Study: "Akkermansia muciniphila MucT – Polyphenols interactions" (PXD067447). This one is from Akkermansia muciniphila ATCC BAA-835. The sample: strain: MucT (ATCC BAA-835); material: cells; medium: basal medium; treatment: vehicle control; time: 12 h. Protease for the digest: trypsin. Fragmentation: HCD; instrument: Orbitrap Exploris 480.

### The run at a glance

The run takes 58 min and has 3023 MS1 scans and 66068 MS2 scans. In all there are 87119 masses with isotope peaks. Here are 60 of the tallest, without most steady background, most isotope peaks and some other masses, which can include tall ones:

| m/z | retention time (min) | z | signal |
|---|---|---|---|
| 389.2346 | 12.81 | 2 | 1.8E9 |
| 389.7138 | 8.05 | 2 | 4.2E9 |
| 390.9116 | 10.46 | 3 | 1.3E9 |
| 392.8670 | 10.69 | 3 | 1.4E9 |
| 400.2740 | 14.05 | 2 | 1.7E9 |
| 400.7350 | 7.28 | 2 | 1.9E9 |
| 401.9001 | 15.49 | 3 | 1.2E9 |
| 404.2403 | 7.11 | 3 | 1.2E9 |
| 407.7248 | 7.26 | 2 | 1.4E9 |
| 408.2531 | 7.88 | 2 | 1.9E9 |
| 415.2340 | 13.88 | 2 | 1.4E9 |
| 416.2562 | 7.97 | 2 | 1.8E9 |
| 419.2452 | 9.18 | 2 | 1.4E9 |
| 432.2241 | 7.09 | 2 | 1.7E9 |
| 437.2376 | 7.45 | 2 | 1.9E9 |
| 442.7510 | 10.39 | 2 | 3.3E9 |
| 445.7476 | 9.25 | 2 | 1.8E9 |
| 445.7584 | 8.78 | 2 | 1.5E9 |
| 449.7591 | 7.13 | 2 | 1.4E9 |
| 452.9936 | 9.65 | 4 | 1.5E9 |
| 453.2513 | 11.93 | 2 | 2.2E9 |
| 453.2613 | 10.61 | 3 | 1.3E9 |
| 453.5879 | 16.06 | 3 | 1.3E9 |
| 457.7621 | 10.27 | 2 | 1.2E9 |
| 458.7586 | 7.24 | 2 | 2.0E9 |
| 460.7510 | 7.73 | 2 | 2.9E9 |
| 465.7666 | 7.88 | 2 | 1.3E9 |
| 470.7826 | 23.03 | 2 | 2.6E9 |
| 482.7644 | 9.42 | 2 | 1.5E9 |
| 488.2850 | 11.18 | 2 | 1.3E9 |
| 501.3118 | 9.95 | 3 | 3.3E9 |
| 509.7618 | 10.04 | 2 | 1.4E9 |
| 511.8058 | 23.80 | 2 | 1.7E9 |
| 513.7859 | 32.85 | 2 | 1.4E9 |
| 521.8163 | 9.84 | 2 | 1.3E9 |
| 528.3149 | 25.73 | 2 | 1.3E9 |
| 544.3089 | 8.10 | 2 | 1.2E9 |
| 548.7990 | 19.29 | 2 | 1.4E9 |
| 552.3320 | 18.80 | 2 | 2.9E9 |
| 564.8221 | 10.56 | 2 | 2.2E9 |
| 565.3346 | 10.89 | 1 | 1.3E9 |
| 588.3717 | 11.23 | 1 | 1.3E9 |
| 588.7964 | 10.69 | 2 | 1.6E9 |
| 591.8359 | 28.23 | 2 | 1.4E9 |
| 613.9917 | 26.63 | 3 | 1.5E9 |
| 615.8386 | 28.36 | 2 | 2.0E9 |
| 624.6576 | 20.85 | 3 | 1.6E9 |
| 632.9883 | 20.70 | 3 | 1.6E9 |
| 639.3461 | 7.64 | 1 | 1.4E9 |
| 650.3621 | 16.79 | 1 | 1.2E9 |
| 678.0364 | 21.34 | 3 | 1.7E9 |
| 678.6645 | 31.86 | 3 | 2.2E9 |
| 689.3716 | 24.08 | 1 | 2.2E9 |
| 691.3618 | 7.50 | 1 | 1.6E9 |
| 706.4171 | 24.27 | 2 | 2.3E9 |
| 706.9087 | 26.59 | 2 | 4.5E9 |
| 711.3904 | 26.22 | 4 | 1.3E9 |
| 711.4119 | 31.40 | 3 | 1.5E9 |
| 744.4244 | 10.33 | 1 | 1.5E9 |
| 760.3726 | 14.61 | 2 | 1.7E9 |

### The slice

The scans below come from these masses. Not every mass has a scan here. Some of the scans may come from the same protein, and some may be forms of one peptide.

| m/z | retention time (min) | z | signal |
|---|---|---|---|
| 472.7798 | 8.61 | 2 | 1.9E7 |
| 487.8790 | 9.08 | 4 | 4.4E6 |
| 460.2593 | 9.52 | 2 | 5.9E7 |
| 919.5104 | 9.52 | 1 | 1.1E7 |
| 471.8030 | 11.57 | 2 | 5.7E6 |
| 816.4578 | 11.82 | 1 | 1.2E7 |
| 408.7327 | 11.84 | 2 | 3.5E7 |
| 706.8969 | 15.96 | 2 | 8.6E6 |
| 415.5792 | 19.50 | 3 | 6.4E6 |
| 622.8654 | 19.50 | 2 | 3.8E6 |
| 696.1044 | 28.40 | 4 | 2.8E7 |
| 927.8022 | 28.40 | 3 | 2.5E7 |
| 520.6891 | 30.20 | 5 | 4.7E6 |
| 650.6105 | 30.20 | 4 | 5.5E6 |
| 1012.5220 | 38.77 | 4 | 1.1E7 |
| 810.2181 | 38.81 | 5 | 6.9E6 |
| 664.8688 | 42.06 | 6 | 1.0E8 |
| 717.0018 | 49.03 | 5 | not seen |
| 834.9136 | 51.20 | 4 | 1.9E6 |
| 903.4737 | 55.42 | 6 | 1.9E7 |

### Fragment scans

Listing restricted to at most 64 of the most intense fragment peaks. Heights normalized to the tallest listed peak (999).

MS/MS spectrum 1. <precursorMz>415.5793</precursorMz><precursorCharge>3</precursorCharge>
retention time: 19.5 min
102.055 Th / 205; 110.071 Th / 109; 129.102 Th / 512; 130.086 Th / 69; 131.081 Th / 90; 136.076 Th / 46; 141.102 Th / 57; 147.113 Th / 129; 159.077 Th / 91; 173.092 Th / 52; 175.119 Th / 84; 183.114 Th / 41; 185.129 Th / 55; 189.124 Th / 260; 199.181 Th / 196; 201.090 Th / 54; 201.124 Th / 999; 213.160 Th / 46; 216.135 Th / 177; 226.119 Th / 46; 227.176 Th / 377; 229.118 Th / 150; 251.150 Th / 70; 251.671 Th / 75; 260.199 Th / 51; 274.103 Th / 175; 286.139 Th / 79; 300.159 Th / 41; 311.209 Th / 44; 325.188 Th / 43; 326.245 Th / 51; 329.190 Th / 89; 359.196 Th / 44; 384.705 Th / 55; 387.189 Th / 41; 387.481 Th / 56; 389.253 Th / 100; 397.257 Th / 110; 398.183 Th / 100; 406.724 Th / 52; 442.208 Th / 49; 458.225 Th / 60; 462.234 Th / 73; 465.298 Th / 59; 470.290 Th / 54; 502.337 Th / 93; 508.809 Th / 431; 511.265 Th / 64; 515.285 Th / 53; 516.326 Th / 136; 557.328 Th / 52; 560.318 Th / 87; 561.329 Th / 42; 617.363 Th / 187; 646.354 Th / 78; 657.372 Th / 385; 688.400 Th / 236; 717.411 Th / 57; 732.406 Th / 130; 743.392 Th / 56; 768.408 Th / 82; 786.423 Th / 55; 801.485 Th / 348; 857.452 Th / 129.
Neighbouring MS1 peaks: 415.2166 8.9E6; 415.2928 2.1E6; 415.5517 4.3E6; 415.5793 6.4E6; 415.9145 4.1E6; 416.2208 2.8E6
Labelled peaks: y1 147.11 | y3 389.25 | y4 502.34 | y4 2+ 251.67 | y5 617.36 | y6 688.40 | y7 801.49 | y8 2+ 465.30 | y9 2+ 508.81 | b2 229.12 | b5 557.33 | b7 743.39 | y1-H2O 129.10 | y1-NH3 130.09 | a2 201.12
Sequence: DLSKLADLNKK 0.99
Further peaks fit a co-eluting peptide: TGDLAEPYHLK (3+, m/z 415.22): b2 159.08 | y2 260.20 | b3 274.10 | b4 387.19 | y3 397.26 | b5 458.23 | y4 560.32 | y5 657.37 | y7 857.45

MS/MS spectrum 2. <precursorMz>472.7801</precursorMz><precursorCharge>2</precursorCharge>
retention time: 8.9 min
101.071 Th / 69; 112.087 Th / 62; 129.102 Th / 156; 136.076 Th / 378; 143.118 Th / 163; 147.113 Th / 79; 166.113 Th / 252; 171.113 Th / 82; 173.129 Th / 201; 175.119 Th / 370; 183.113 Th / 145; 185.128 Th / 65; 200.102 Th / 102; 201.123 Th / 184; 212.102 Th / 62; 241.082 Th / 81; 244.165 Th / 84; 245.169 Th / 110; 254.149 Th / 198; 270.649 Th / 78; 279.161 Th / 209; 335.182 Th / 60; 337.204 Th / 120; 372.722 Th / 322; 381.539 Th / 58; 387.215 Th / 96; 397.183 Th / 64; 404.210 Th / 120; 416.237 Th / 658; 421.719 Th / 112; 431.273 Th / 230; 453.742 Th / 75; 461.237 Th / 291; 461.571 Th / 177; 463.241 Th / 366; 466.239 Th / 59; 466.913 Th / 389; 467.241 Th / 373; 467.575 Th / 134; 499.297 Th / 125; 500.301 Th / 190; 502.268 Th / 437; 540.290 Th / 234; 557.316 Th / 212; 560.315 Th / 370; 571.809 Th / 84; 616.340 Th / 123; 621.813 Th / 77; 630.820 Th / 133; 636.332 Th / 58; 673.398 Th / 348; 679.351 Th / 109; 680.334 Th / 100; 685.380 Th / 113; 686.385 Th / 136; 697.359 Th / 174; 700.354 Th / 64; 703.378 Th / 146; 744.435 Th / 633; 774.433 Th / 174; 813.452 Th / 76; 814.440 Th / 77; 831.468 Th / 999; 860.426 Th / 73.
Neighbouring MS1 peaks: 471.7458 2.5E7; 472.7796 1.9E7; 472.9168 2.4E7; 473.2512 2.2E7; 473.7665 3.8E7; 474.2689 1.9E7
Labelled peaks: y1 147.11 | y3 431.27 | y4 560.32 | y5 673.40 | y5 2+ 337.20 | y6 744.44 | y6 2+ 372.72 | y7 831.47 | y7 2+ 416.24 | b2 201.12 | y1-H2O 129.10 | y7-H2O 813.45 | y7-NH3 814.44 | b2-H2O 183.11 | b3-H2O 254.15 | a2 173.13 | a3 244.17 | Imm-Q 101.07 | Imm-R-NH3 112.09
Sequence: ISALEQRK 0.99

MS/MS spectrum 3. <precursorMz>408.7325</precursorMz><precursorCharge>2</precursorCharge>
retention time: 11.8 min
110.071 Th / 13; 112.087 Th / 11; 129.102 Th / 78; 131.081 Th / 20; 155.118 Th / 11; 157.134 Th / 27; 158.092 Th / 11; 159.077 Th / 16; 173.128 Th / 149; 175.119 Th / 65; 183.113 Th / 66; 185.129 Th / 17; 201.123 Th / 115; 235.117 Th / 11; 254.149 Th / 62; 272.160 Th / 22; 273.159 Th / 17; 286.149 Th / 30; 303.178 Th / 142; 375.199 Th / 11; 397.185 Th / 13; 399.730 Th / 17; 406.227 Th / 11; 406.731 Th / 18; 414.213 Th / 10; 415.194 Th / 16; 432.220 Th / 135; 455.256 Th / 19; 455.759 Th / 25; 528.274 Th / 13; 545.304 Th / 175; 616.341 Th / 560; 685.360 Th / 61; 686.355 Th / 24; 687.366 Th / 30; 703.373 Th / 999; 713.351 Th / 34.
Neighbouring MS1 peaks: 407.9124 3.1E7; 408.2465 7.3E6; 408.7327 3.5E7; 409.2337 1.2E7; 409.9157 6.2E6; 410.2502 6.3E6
Relative to scan 2, this peptide measures about 128.10 Da lighter. The peaks in common include scan 2's b2. Shifted by that mass, divided by the ion's charge: scan 2's y3 to 303.18 (y2 here), y4 to 432.22 (y3 here), y5 to 545.30 (y4 here), y5 2+ to 273.16 (y4 2+ here), y6 to 616.34 (y5 here).
Labelled peaks: y1 175.12 | y2 303.18 | y3 432.22 | y4 545.30 | y4 2+ 273.16 | y5 616.34 | y6 703.37 | b2 201.12 | b3 272.16 | y1-NH3 158.09 | y2-NH3 286.15 | y3-H2O 414.21 | y3-NH3 415.19 | y4-NH3 528.27 | y6-H2O 685.36 | b2-H2O 183.11 | b3-H2O 254.15 | a2 173.13 | precursor-H2O 2+ 399.73 | internal SA-CO 131.08 | internal AL-CO 157.13 | internal SA 159.08 | internal AL 185.13 | Imm-R-NH3 112.09
Sequence: ISALEQR 0.99

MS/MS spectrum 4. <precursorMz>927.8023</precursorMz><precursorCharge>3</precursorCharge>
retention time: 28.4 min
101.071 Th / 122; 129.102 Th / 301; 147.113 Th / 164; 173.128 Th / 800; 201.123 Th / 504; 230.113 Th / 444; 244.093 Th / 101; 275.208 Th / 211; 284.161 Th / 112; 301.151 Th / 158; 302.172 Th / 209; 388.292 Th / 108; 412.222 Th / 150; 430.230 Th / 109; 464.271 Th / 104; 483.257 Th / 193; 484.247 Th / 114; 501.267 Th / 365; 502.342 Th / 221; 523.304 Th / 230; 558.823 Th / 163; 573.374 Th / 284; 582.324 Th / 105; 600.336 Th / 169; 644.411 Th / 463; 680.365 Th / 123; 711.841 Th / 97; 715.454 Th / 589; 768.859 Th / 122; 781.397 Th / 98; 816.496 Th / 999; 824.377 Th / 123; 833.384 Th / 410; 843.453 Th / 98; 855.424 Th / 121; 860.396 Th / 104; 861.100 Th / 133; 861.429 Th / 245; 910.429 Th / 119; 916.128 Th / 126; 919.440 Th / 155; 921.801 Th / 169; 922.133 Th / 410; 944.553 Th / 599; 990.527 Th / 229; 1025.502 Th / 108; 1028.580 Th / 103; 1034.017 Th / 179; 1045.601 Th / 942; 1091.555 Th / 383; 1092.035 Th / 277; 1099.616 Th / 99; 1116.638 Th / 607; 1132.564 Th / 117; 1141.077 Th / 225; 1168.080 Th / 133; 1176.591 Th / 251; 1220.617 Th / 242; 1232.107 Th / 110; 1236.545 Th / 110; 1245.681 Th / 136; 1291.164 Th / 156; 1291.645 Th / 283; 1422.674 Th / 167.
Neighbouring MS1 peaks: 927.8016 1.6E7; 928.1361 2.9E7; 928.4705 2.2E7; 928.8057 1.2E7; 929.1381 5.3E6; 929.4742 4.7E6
Labelled peaks: y1 147.11 | y2 275.21 | y3 388.29 | y5 573.37 | y6 644.41 | y8 816.50 | y9 944.55 | y10 1045.60 | y10 2+ 523.30 | y11 1116.64 | y11 2+ 558.82 | y12 1245.68 | y13 2+ 680.37 | y15 2+ 781.40 | y19 2+ 1034.02 | y21 2+ 1141.08 | y22 2+ 1176.59 | y24 3+ 861.10 | b2 201.12 | b3 302.17 | b4 430.23 | b5 501.27 | b6 600.34 | b8 843.45 | b9 990.53 | b11 1220.62 | b13 1422.67 | b13 2+ 711.84 | b14 2+ 768.86 | b15 2+ 833.38 | y1-H2O 129.10 | y9-NH3 2+ 464.27 | y10-NH3 1028.58 | y11-NH3 1099.62 | y19-NH3 2+ 1025.50 | y21-NH3 2+ 1132.56 | y22-NH3 2+ 1168.08 | y23-NH3 2+ 1232.11 | b3-H2O 284.16 | b4-H2O 412.22 | b5-H2O 483.26 | b6-H2O 582.32 | b15-H2O 2+ 824.38 | b16-NH3 2+ 860.40 | b17-H2O 2+ 910.43 | a2 173.13 | precursor-H2O 3+ 921.80 | precursor-NH3 3+ 922.13 | internal TQ 230.11 | internal NE 244.09 | internal TQA 301.15 | Imm-Q 101.07 | y24 3+ isotope 861.43
Sequence: SLTQAVDKFTESDNEATQTAAANLKK 0.99

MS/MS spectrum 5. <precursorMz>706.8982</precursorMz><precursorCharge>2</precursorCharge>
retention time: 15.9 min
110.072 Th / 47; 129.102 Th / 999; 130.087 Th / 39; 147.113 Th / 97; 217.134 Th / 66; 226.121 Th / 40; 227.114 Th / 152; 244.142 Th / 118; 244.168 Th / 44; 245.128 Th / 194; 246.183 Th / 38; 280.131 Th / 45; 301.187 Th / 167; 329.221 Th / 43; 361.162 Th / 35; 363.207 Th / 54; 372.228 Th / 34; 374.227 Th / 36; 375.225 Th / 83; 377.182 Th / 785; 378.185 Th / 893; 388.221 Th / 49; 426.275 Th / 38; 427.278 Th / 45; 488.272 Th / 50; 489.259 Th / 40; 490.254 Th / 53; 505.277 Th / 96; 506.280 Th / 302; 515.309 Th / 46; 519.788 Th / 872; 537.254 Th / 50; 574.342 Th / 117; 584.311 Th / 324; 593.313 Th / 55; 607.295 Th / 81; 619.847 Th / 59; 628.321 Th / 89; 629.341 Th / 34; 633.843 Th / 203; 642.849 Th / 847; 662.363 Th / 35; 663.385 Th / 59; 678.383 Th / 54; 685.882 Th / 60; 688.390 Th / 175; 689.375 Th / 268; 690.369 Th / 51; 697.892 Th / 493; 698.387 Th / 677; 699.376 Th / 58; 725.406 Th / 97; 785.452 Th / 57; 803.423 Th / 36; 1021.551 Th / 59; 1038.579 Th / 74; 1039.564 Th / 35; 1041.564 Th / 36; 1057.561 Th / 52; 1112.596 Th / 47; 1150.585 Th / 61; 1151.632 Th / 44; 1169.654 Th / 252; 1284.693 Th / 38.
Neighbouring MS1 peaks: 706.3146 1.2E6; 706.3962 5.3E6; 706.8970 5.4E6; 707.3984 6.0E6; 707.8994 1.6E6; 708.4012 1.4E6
Labelled peaks: y1 147.11 | y3 301.19 | y6 628.32 | y7 699.38 | y11 1057.56 | y13 1284.69 | y13 2+ 642.85 | b8 785.45 | b10 2+ 506.28 | b11 1112.60 | b13 2+ 633.84 | y1-H2O 129.10 | y1-NH3 130.09 | y11-H2O 1039.56 | b2-NH3 226.12 | precursor-H2O 2+ 697.89 | precursor-NH3 2+ 698.39
Sequence: KNLSSLAAPETPGK 0.60

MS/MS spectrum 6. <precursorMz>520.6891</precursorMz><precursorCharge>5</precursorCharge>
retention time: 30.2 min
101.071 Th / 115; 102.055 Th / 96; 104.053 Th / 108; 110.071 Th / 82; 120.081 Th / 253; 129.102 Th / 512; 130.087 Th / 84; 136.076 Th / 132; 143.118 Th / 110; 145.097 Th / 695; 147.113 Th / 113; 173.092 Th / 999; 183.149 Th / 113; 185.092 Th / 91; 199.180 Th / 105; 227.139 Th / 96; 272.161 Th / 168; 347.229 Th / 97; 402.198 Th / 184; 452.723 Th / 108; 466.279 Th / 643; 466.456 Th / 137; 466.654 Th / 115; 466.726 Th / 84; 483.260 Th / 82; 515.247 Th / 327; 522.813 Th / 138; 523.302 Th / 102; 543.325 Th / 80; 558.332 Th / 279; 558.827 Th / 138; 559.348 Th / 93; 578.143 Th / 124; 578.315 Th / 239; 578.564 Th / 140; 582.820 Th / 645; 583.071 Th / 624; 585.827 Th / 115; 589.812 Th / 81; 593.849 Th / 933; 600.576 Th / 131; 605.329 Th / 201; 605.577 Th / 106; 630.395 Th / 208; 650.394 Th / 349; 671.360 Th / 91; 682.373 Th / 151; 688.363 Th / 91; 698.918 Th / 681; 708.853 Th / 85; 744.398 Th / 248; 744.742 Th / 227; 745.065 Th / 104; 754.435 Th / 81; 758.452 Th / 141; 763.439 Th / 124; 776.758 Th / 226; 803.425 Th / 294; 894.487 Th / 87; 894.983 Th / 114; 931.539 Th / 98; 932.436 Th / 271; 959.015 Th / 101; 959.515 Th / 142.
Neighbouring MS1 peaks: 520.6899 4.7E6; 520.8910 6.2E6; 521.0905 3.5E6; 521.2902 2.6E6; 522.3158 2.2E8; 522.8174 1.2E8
Labelled peaks: y1 147.11 | y3 347.23 | y8 931.54 | y9 2+ 522.81 | y10 2+ 558.33 | y11 2+ 593.85 | y12 2+ 650.39 | y13 2+ 698.92 | y13 3+ 466.28 | y14 2+ 763.44 | y16 2+ 894.49 | y17 2+ 959.02 | y18 3+ 682.37 | y20 3+ 744.40 | y21 3+ 776.76 | y21 5+ 466.46 | b2 173.09 | b3 272.16 | b9 959.52 | y1-H2O 129.10 | y1-NH3 130.09 | y14-H2O 2+ 754.44 | a2 145.10 | internal PS 185.09 | internal PSVKEF 688.36 | Imm-E 102.06 | Imm-F 120.08 | y21 5+ isotope 466.65 | y16 2+ isotope 894.98
Sequence: TAVPSVKEFDEPLAALKANRDLSK 0.99

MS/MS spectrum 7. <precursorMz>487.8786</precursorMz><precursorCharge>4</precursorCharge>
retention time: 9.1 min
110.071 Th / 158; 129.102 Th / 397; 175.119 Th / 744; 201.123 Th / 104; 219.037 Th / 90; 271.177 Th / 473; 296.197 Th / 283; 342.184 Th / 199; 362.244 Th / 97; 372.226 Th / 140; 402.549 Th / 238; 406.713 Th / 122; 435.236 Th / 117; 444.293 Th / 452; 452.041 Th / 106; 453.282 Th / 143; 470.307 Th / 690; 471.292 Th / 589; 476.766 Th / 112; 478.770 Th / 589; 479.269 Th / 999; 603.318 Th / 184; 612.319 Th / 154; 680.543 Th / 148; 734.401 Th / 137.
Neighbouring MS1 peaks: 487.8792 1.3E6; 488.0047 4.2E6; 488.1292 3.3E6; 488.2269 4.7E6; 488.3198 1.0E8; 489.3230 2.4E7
Labelled peaks: -
Sequence: no peptide assigned

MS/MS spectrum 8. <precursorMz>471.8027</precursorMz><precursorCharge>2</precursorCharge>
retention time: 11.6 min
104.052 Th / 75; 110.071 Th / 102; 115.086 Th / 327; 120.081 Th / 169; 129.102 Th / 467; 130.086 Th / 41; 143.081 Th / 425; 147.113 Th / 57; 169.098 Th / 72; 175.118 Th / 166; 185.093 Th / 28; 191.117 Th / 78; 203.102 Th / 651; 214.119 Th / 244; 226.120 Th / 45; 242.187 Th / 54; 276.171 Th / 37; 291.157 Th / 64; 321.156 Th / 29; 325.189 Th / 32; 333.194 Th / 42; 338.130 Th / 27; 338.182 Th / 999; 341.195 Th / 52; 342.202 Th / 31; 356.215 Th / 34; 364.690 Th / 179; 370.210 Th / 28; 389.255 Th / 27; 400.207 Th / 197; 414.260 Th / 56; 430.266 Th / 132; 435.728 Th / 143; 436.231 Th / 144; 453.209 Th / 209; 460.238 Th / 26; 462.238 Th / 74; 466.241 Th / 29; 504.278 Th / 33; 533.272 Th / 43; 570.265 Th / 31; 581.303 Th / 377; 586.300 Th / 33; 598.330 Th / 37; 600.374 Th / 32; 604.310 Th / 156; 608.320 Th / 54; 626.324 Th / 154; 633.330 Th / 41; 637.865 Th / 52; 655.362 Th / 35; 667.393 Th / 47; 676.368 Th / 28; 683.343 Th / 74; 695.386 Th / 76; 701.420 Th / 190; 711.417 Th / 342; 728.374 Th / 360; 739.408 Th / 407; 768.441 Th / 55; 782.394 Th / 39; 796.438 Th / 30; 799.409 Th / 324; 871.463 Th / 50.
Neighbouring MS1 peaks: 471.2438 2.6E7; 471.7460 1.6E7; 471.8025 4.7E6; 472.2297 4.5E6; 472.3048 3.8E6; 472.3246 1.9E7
Labelled peaks: y1 147.11 | y4 430.27 | y6 600.37 | y7 701.42 | b2 242.19 | y1-H2O 129.10 | y1-NH3 130.09
Sequence: LKTAVPSVK 0.90
Further peaks fit a co-eluting peptide: AAAFKDYR (2+, m/z 471.24): b2 143.08 | y1 175.12 | b3 214.12 | y2 338.18 | y3 453.21 | y4 581.30 | b6 604.31 | y5 728.37 | y6 799.41

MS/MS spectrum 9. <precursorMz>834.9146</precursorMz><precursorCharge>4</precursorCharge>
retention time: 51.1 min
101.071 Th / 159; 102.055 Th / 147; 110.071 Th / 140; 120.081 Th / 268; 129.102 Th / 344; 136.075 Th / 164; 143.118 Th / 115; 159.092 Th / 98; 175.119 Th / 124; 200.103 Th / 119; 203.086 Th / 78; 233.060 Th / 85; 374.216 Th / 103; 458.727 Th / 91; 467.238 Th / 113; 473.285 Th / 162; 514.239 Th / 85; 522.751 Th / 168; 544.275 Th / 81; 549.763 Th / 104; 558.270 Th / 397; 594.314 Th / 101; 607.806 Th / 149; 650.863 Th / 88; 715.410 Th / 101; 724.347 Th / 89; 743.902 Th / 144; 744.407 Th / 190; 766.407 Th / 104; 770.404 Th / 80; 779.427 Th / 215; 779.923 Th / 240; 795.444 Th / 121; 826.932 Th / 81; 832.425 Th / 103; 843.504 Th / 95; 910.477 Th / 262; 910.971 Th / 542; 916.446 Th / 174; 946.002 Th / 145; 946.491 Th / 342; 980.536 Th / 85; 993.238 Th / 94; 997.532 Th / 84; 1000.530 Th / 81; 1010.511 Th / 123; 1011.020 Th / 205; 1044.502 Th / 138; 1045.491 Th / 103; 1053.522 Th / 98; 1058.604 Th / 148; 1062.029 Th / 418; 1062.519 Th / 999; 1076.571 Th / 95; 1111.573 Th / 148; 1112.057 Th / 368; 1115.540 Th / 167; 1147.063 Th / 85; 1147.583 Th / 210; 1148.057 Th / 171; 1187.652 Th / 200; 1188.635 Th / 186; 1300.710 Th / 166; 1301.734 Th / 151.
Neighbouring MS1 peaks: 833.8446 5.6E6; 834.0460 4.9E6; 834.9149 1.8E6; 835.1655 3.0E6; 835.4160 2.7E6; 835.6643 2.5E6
Labelled peaks: y1 175.12 | y3 374.22 | y4 473.29 | y6 715.41 | y7 843.50 | y9 1058.60 | y10 1187.65 | y10 2+ 594.31 | y11 1300.71 | y11 2+ 650.86 | y12 2+ 743.90 | y13 2+ 779.43 | y15 2+ 910.48 | y16 2+ 946.00 | y17 2+ 1010.51 | y18 2+ 1062.03 | y20 2+ 1147.06 | b2 2+ 129.10 | b8 916.45 | b8 2+ 458.73 | b9 1044.50 | b9 2+ 522.75 | b10 1115.54 | b10 2+ 558.27 | b11 2+ 607.81 | y13-H2O 2+ 770.40 | y18-NH3 2+ 1053.52 | b9-NH3 2+ 514.24 | b10-NH3 2+ 549.76 | internal AQ 200.10 | internal VC 203.09 | internal CE 233.06 | Imm-Q 101.07 | Imm-E 102.06 | Imm-F 120.08 | Imm-W 159.09 | y12 2+ isotope 744.41 | y13 2+ isotope 779.92 | y15 2+ isotope 910.97 | y17 2+ isotope 1011.02
Sequence: KKTNDEEAQAVCEAFDAWLENTKEIVQAR 0.99

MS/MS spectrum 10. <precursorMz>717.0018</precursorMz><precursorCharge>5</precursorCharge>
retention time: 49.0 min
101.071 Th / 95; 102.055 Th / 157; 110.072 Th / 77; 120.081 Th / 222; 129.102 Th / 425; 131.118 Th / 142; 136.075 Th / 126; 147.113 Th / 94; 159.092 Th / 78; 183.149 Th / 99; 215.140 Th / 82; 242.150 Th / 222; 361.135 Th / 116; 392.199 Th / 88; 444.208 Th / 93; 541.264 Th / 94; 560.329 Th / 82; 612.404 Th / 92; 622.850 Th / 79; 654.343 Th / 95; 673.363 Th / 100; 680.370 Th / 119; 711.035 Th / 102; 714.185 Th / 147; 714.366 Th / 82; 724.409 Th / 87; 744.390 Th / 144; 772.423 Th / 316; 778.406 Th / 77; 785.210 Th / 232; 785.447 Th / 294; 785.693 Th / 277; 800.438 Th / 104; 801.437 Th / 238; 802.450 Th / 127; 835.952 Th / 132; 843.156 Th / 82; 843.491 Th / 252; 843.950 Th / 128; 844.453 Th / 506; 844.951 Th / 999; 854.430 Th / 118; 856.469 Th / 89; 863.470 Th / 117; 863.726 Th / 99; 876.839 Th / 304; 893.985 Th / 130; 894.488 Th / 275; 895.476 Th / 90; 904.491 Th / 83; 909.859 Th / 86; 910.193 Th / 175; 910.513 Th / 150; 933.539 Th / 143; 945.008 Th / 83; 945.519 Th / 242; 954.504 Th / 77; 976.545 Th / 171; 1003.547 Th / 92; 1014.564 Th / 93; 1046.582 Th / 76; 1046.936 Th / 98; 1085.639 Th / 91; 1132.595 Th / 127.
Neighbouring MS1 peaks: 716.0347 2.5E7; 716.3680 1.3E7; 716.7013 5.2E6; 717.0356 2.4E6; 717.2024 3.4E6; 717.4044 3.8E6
Labelled peaks: y1 147.11 | y6 612.40 | y8 856.47 | y9 1003.55 | y10 1132.60 | y12 2+ 680.37 | y14 2+ 772.42 | y23 3+ 843.16 | y24 3+ 876.84 | y25 3+ 909.86 | y26 3+ 933.54 | y27 3+ 976.55 | y29 3+ 1046.58 | b2 242.15 | b4 444.21 | b5 541.26 | b6 654.34 | b8 854.43 | y1-H2O 129.10 | Imm-Q 101.07 | Imm-E 102.06 | Imm-F 120.08 | y25 3+ isotope 910.19
Sequence: IQSDPLEAVTAIMRLKTAVPSVKEFDEPLAALK 0.90

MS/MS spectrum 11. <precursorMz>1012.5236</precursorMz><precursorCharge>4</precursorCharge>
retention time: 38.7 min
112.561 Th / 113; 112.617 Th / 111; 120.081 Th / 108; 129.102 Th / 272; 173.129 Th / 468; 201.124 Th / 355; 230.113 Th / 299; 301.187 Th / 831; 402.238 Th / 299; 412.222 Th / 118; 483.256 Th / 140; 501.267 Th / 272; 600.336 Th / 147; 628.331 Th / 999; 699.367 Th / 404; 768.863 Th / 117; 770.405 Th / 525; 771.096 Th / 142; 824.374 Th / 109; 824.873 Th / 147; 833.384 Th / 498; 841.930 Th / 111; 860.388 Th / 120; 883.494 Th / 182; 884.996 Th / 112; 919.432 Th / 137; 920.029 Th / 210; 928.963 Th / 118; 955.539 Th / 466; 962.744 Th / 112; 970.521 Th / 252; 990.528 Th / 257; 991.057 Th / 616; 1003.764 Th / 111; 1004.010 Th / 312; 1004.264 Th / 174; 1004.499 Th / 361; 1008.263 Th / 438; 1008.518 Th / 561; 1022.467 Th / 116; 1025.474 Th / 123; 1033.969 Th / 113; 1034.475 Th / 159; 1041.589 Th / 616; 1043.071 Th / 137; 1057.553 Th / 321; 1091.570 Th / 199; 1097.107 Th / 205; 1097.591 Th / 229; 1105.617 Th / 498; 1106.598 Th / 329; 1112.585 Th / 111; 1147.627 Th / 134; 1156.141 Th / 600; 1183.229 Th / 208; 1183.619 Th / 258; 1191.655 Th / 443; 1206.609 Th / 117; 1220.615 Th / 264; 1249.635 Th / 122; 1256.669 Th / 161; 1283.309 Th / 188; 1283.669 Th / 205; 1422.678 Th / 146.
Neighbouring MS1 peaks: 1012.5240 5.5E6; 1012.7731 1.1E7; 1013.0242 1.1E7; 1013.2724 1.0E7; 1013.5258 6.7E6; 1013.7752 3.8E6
Relative to scan 4, this peptide measures about 1265.68 Da heavier. Recurring here: scan 4's b2, b5, b6, b9, b11, b13, b14 2+ and b15 2+. Moved by the same mass, divided by the ion's charge: that scan's y10 2+ to 1156.14 (y23 2+ here), y11 2+ to 1191.66 (y24 2+ here).
Labelled peaks: y3 301.19 | y4 402.24 | y6 628.33 | y7 699.37 | y8 770.41 | y9 883.49 | y10 970.52 | y11 1057.55 | y18 2+ 920.03 | y19 2+ 955.54 | y20 2+ 991.06 | y21 2+ 1041.59 | y22 2+ 1105.62 | y23 2+ 1156.14 | y23 3+ 771.10 | y24 2+ 1191.66 | y35 3+ 1206.61 | b2 201.12 | b5 501.27 | b6 600.34 | b9 990.53 | b10 1091.57 | b11 1220.62 | b13 1422.68 | b14 2+ 768.86 | b15 2+ 833.38 | b17 2+ 919.43 | b36 3+ 1249.64 | y1-H2O 129.10 | y22-NH3 2+ 1097.11 | y23-NH3 2+ 1147.63 | b4-H2O 412.22 | b5-H2O 483.26 | b15-H2O 2+ 824.37 | b15-NH3 2+ 824.87 | b16-NH3 2+ 860.39 | b19-NH3 2+ 1025.47 | a2 173.13 | precursor-NH3 4+ 1008.26 | internal TQ 230.11 | Imm-F 120.08 | precursor-NH3 4+ isotope 1008.52
Sequence: SLTQAVDKFTESDNEATQTAAANLKKNLSSLAAPETPGK 0.99

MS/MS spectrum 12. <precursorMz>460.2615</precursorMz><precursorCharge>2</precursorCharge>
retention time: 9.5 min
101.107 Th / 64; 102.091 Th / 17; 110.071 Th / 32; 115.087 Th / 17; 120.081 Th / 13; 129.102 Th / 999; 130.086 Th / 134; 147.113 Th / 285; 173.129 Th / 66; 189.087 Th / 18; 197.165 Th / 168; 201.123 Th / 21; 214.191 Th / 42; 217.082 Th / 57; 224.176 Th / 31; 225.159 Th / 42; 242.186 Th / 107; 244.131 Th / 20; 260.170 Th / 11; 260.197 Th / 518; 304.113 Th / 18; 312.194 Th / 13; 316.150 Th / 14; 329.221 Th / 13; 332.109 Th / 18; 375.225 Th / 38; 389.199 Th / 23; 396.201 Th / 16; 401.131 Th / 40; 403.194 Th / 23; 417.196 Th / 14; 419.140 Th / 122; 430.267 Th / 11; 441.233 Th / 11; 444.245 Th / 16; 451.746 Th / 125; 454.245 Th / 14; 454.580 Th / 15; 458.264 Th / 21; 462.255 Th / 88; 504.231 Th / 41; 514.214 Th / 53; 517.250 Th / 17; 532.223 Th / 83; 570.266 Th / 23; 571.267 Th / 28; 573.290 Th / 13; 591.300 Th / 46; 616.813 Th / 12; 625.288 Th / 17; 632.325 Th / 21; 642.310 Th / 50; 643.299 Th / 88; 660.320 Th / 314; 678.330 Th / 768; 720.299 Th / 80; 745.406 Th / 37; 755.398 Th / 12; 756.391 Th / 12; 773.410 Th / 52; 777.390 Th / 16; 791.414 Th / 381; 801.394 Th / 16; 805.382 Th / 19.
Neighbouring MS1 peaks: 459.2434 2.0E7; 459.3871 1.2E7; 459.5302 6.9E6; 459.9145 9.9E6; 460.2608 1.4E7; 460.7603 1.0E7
Labelled peaks: y1 147.11 | y2 260.20 | y3 375.23 | y4 462.26 | y5 591.30 | y6 678.33 | y7 791.41 | b2 242.19 | b3 329.22 | b4 458.26 | b6 660.32 | b7 773.41 | y1-H2O 129.10 | y1-NH3 130.09 | y4-H2O 444.25 | y5-H2O 573.29 | b2-H2O 224.18 | b2-NH3 225.16 | b3-NH3 312.19 | b4-NH3 441.23 | b6-H2O 642.31 | b6-NH3 643.30 | b7-H2O 755.40 | a1 101.11 | a2 214.19 | a4 430.27 | a6 632.33 | a7 745.41 | precursor-NH3 2+ 451.75 | internal IS-CO 173.13 | internal SE-CO 189.09 | internal IS 201.12 | internal SE 217.08 | internal SES 304.11 | internal SDL 316.15 | internal ESD 332.11 | internal ISES 417.20 | internal SESD 419.14
Sequence: KISESDLK 0.99

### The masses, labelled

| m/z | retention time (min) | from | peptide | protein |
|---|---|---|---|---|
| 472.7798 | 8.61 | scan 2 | ISALEQRK | Redoxin domain protein (B2UPV2) |
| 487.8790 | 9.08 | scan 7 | unlabelled | - |
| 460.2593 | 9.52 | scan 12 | KISESDLK | Redoxin domain protein (B2UPV2) |
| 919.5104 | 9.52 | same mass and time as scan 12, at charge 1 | KISESDLK | Redoxin domain protein (B2UPV2) |
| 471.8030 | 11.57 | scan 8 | LKTAVPSVK | Redoxin domain protein (B2UPV2) |
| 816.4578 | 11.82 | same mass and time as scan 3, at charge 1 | ISALEQR | Redoxin domain protein (B2UPV2) |
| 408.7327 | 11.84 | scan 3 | ISALEQR | Redoxin domain protein (B2UPV2) |
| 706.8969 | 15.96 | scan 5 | KNLSSLAAPETPGK (uncertain) | Redoxin domain protein (B2UPV2), if the peptide is right |
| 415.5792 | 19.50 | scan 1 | DLSKLADLNKK | Redoxin domain protein (B2UPV2) |
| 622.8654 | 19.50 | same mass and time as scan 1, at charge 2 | DLSKLADLNKK | Redoxin domain protein (B2UPV2) |
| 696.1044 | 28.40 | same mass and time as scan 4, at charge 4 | SLTQAVDKFTESDNEATQTAAANLKK | Redoxin domain protein (B2UPV2) |
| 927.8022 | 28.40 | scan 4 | SLTQAVDKFTESDNEATQTAAANLKK | Redoxin domain protein (B2UPV2) |
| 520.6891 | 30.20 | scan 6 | TAVPSVKEFDEPLAALKANRDLSK | Redoxin domain protein (B2UPV2) |
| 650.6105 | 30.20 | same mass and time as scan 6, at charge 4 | TAVPSVKEFDEPLAALKANRDLSK | Redoxin domain protein (B2UPV2) |
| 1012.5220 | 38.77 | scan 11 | SLTQAVDKFTESDNEATQTAAANLKKNLSSLAAPETPGK | Redoxin domain protein (B2UPV2) |
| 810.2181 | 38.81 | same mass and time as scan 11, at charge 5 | SLTQAVDKFTESDNEATQTAAANLKKNLSSLAAPETPGK | Redoxin domain protein (B2UPV2) |
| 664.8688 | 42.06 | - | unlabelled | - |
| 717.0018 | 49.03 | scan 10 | IQSDPLEAVTAIMRLKTAVPSVKEFDEPLAALK | Redoxin domain protein (B2UPV2) |
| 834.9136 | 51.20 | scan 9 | KKTNDEEAQAVCEAFDAWLENTKEIVQAR | Redoxin domain protein (B2UPV2) |
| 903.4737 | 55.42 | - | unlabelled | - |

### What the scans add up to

- Scans 1, 2, 3, 4, 6, 8, 9, 10, 11 and 12: 10 peptides of Redoxin domain protein (Amuc_2173, B2UPV2). These scans cover residues 202-285 and 290-336 of its 336 residues. Scan 5 may belong here too.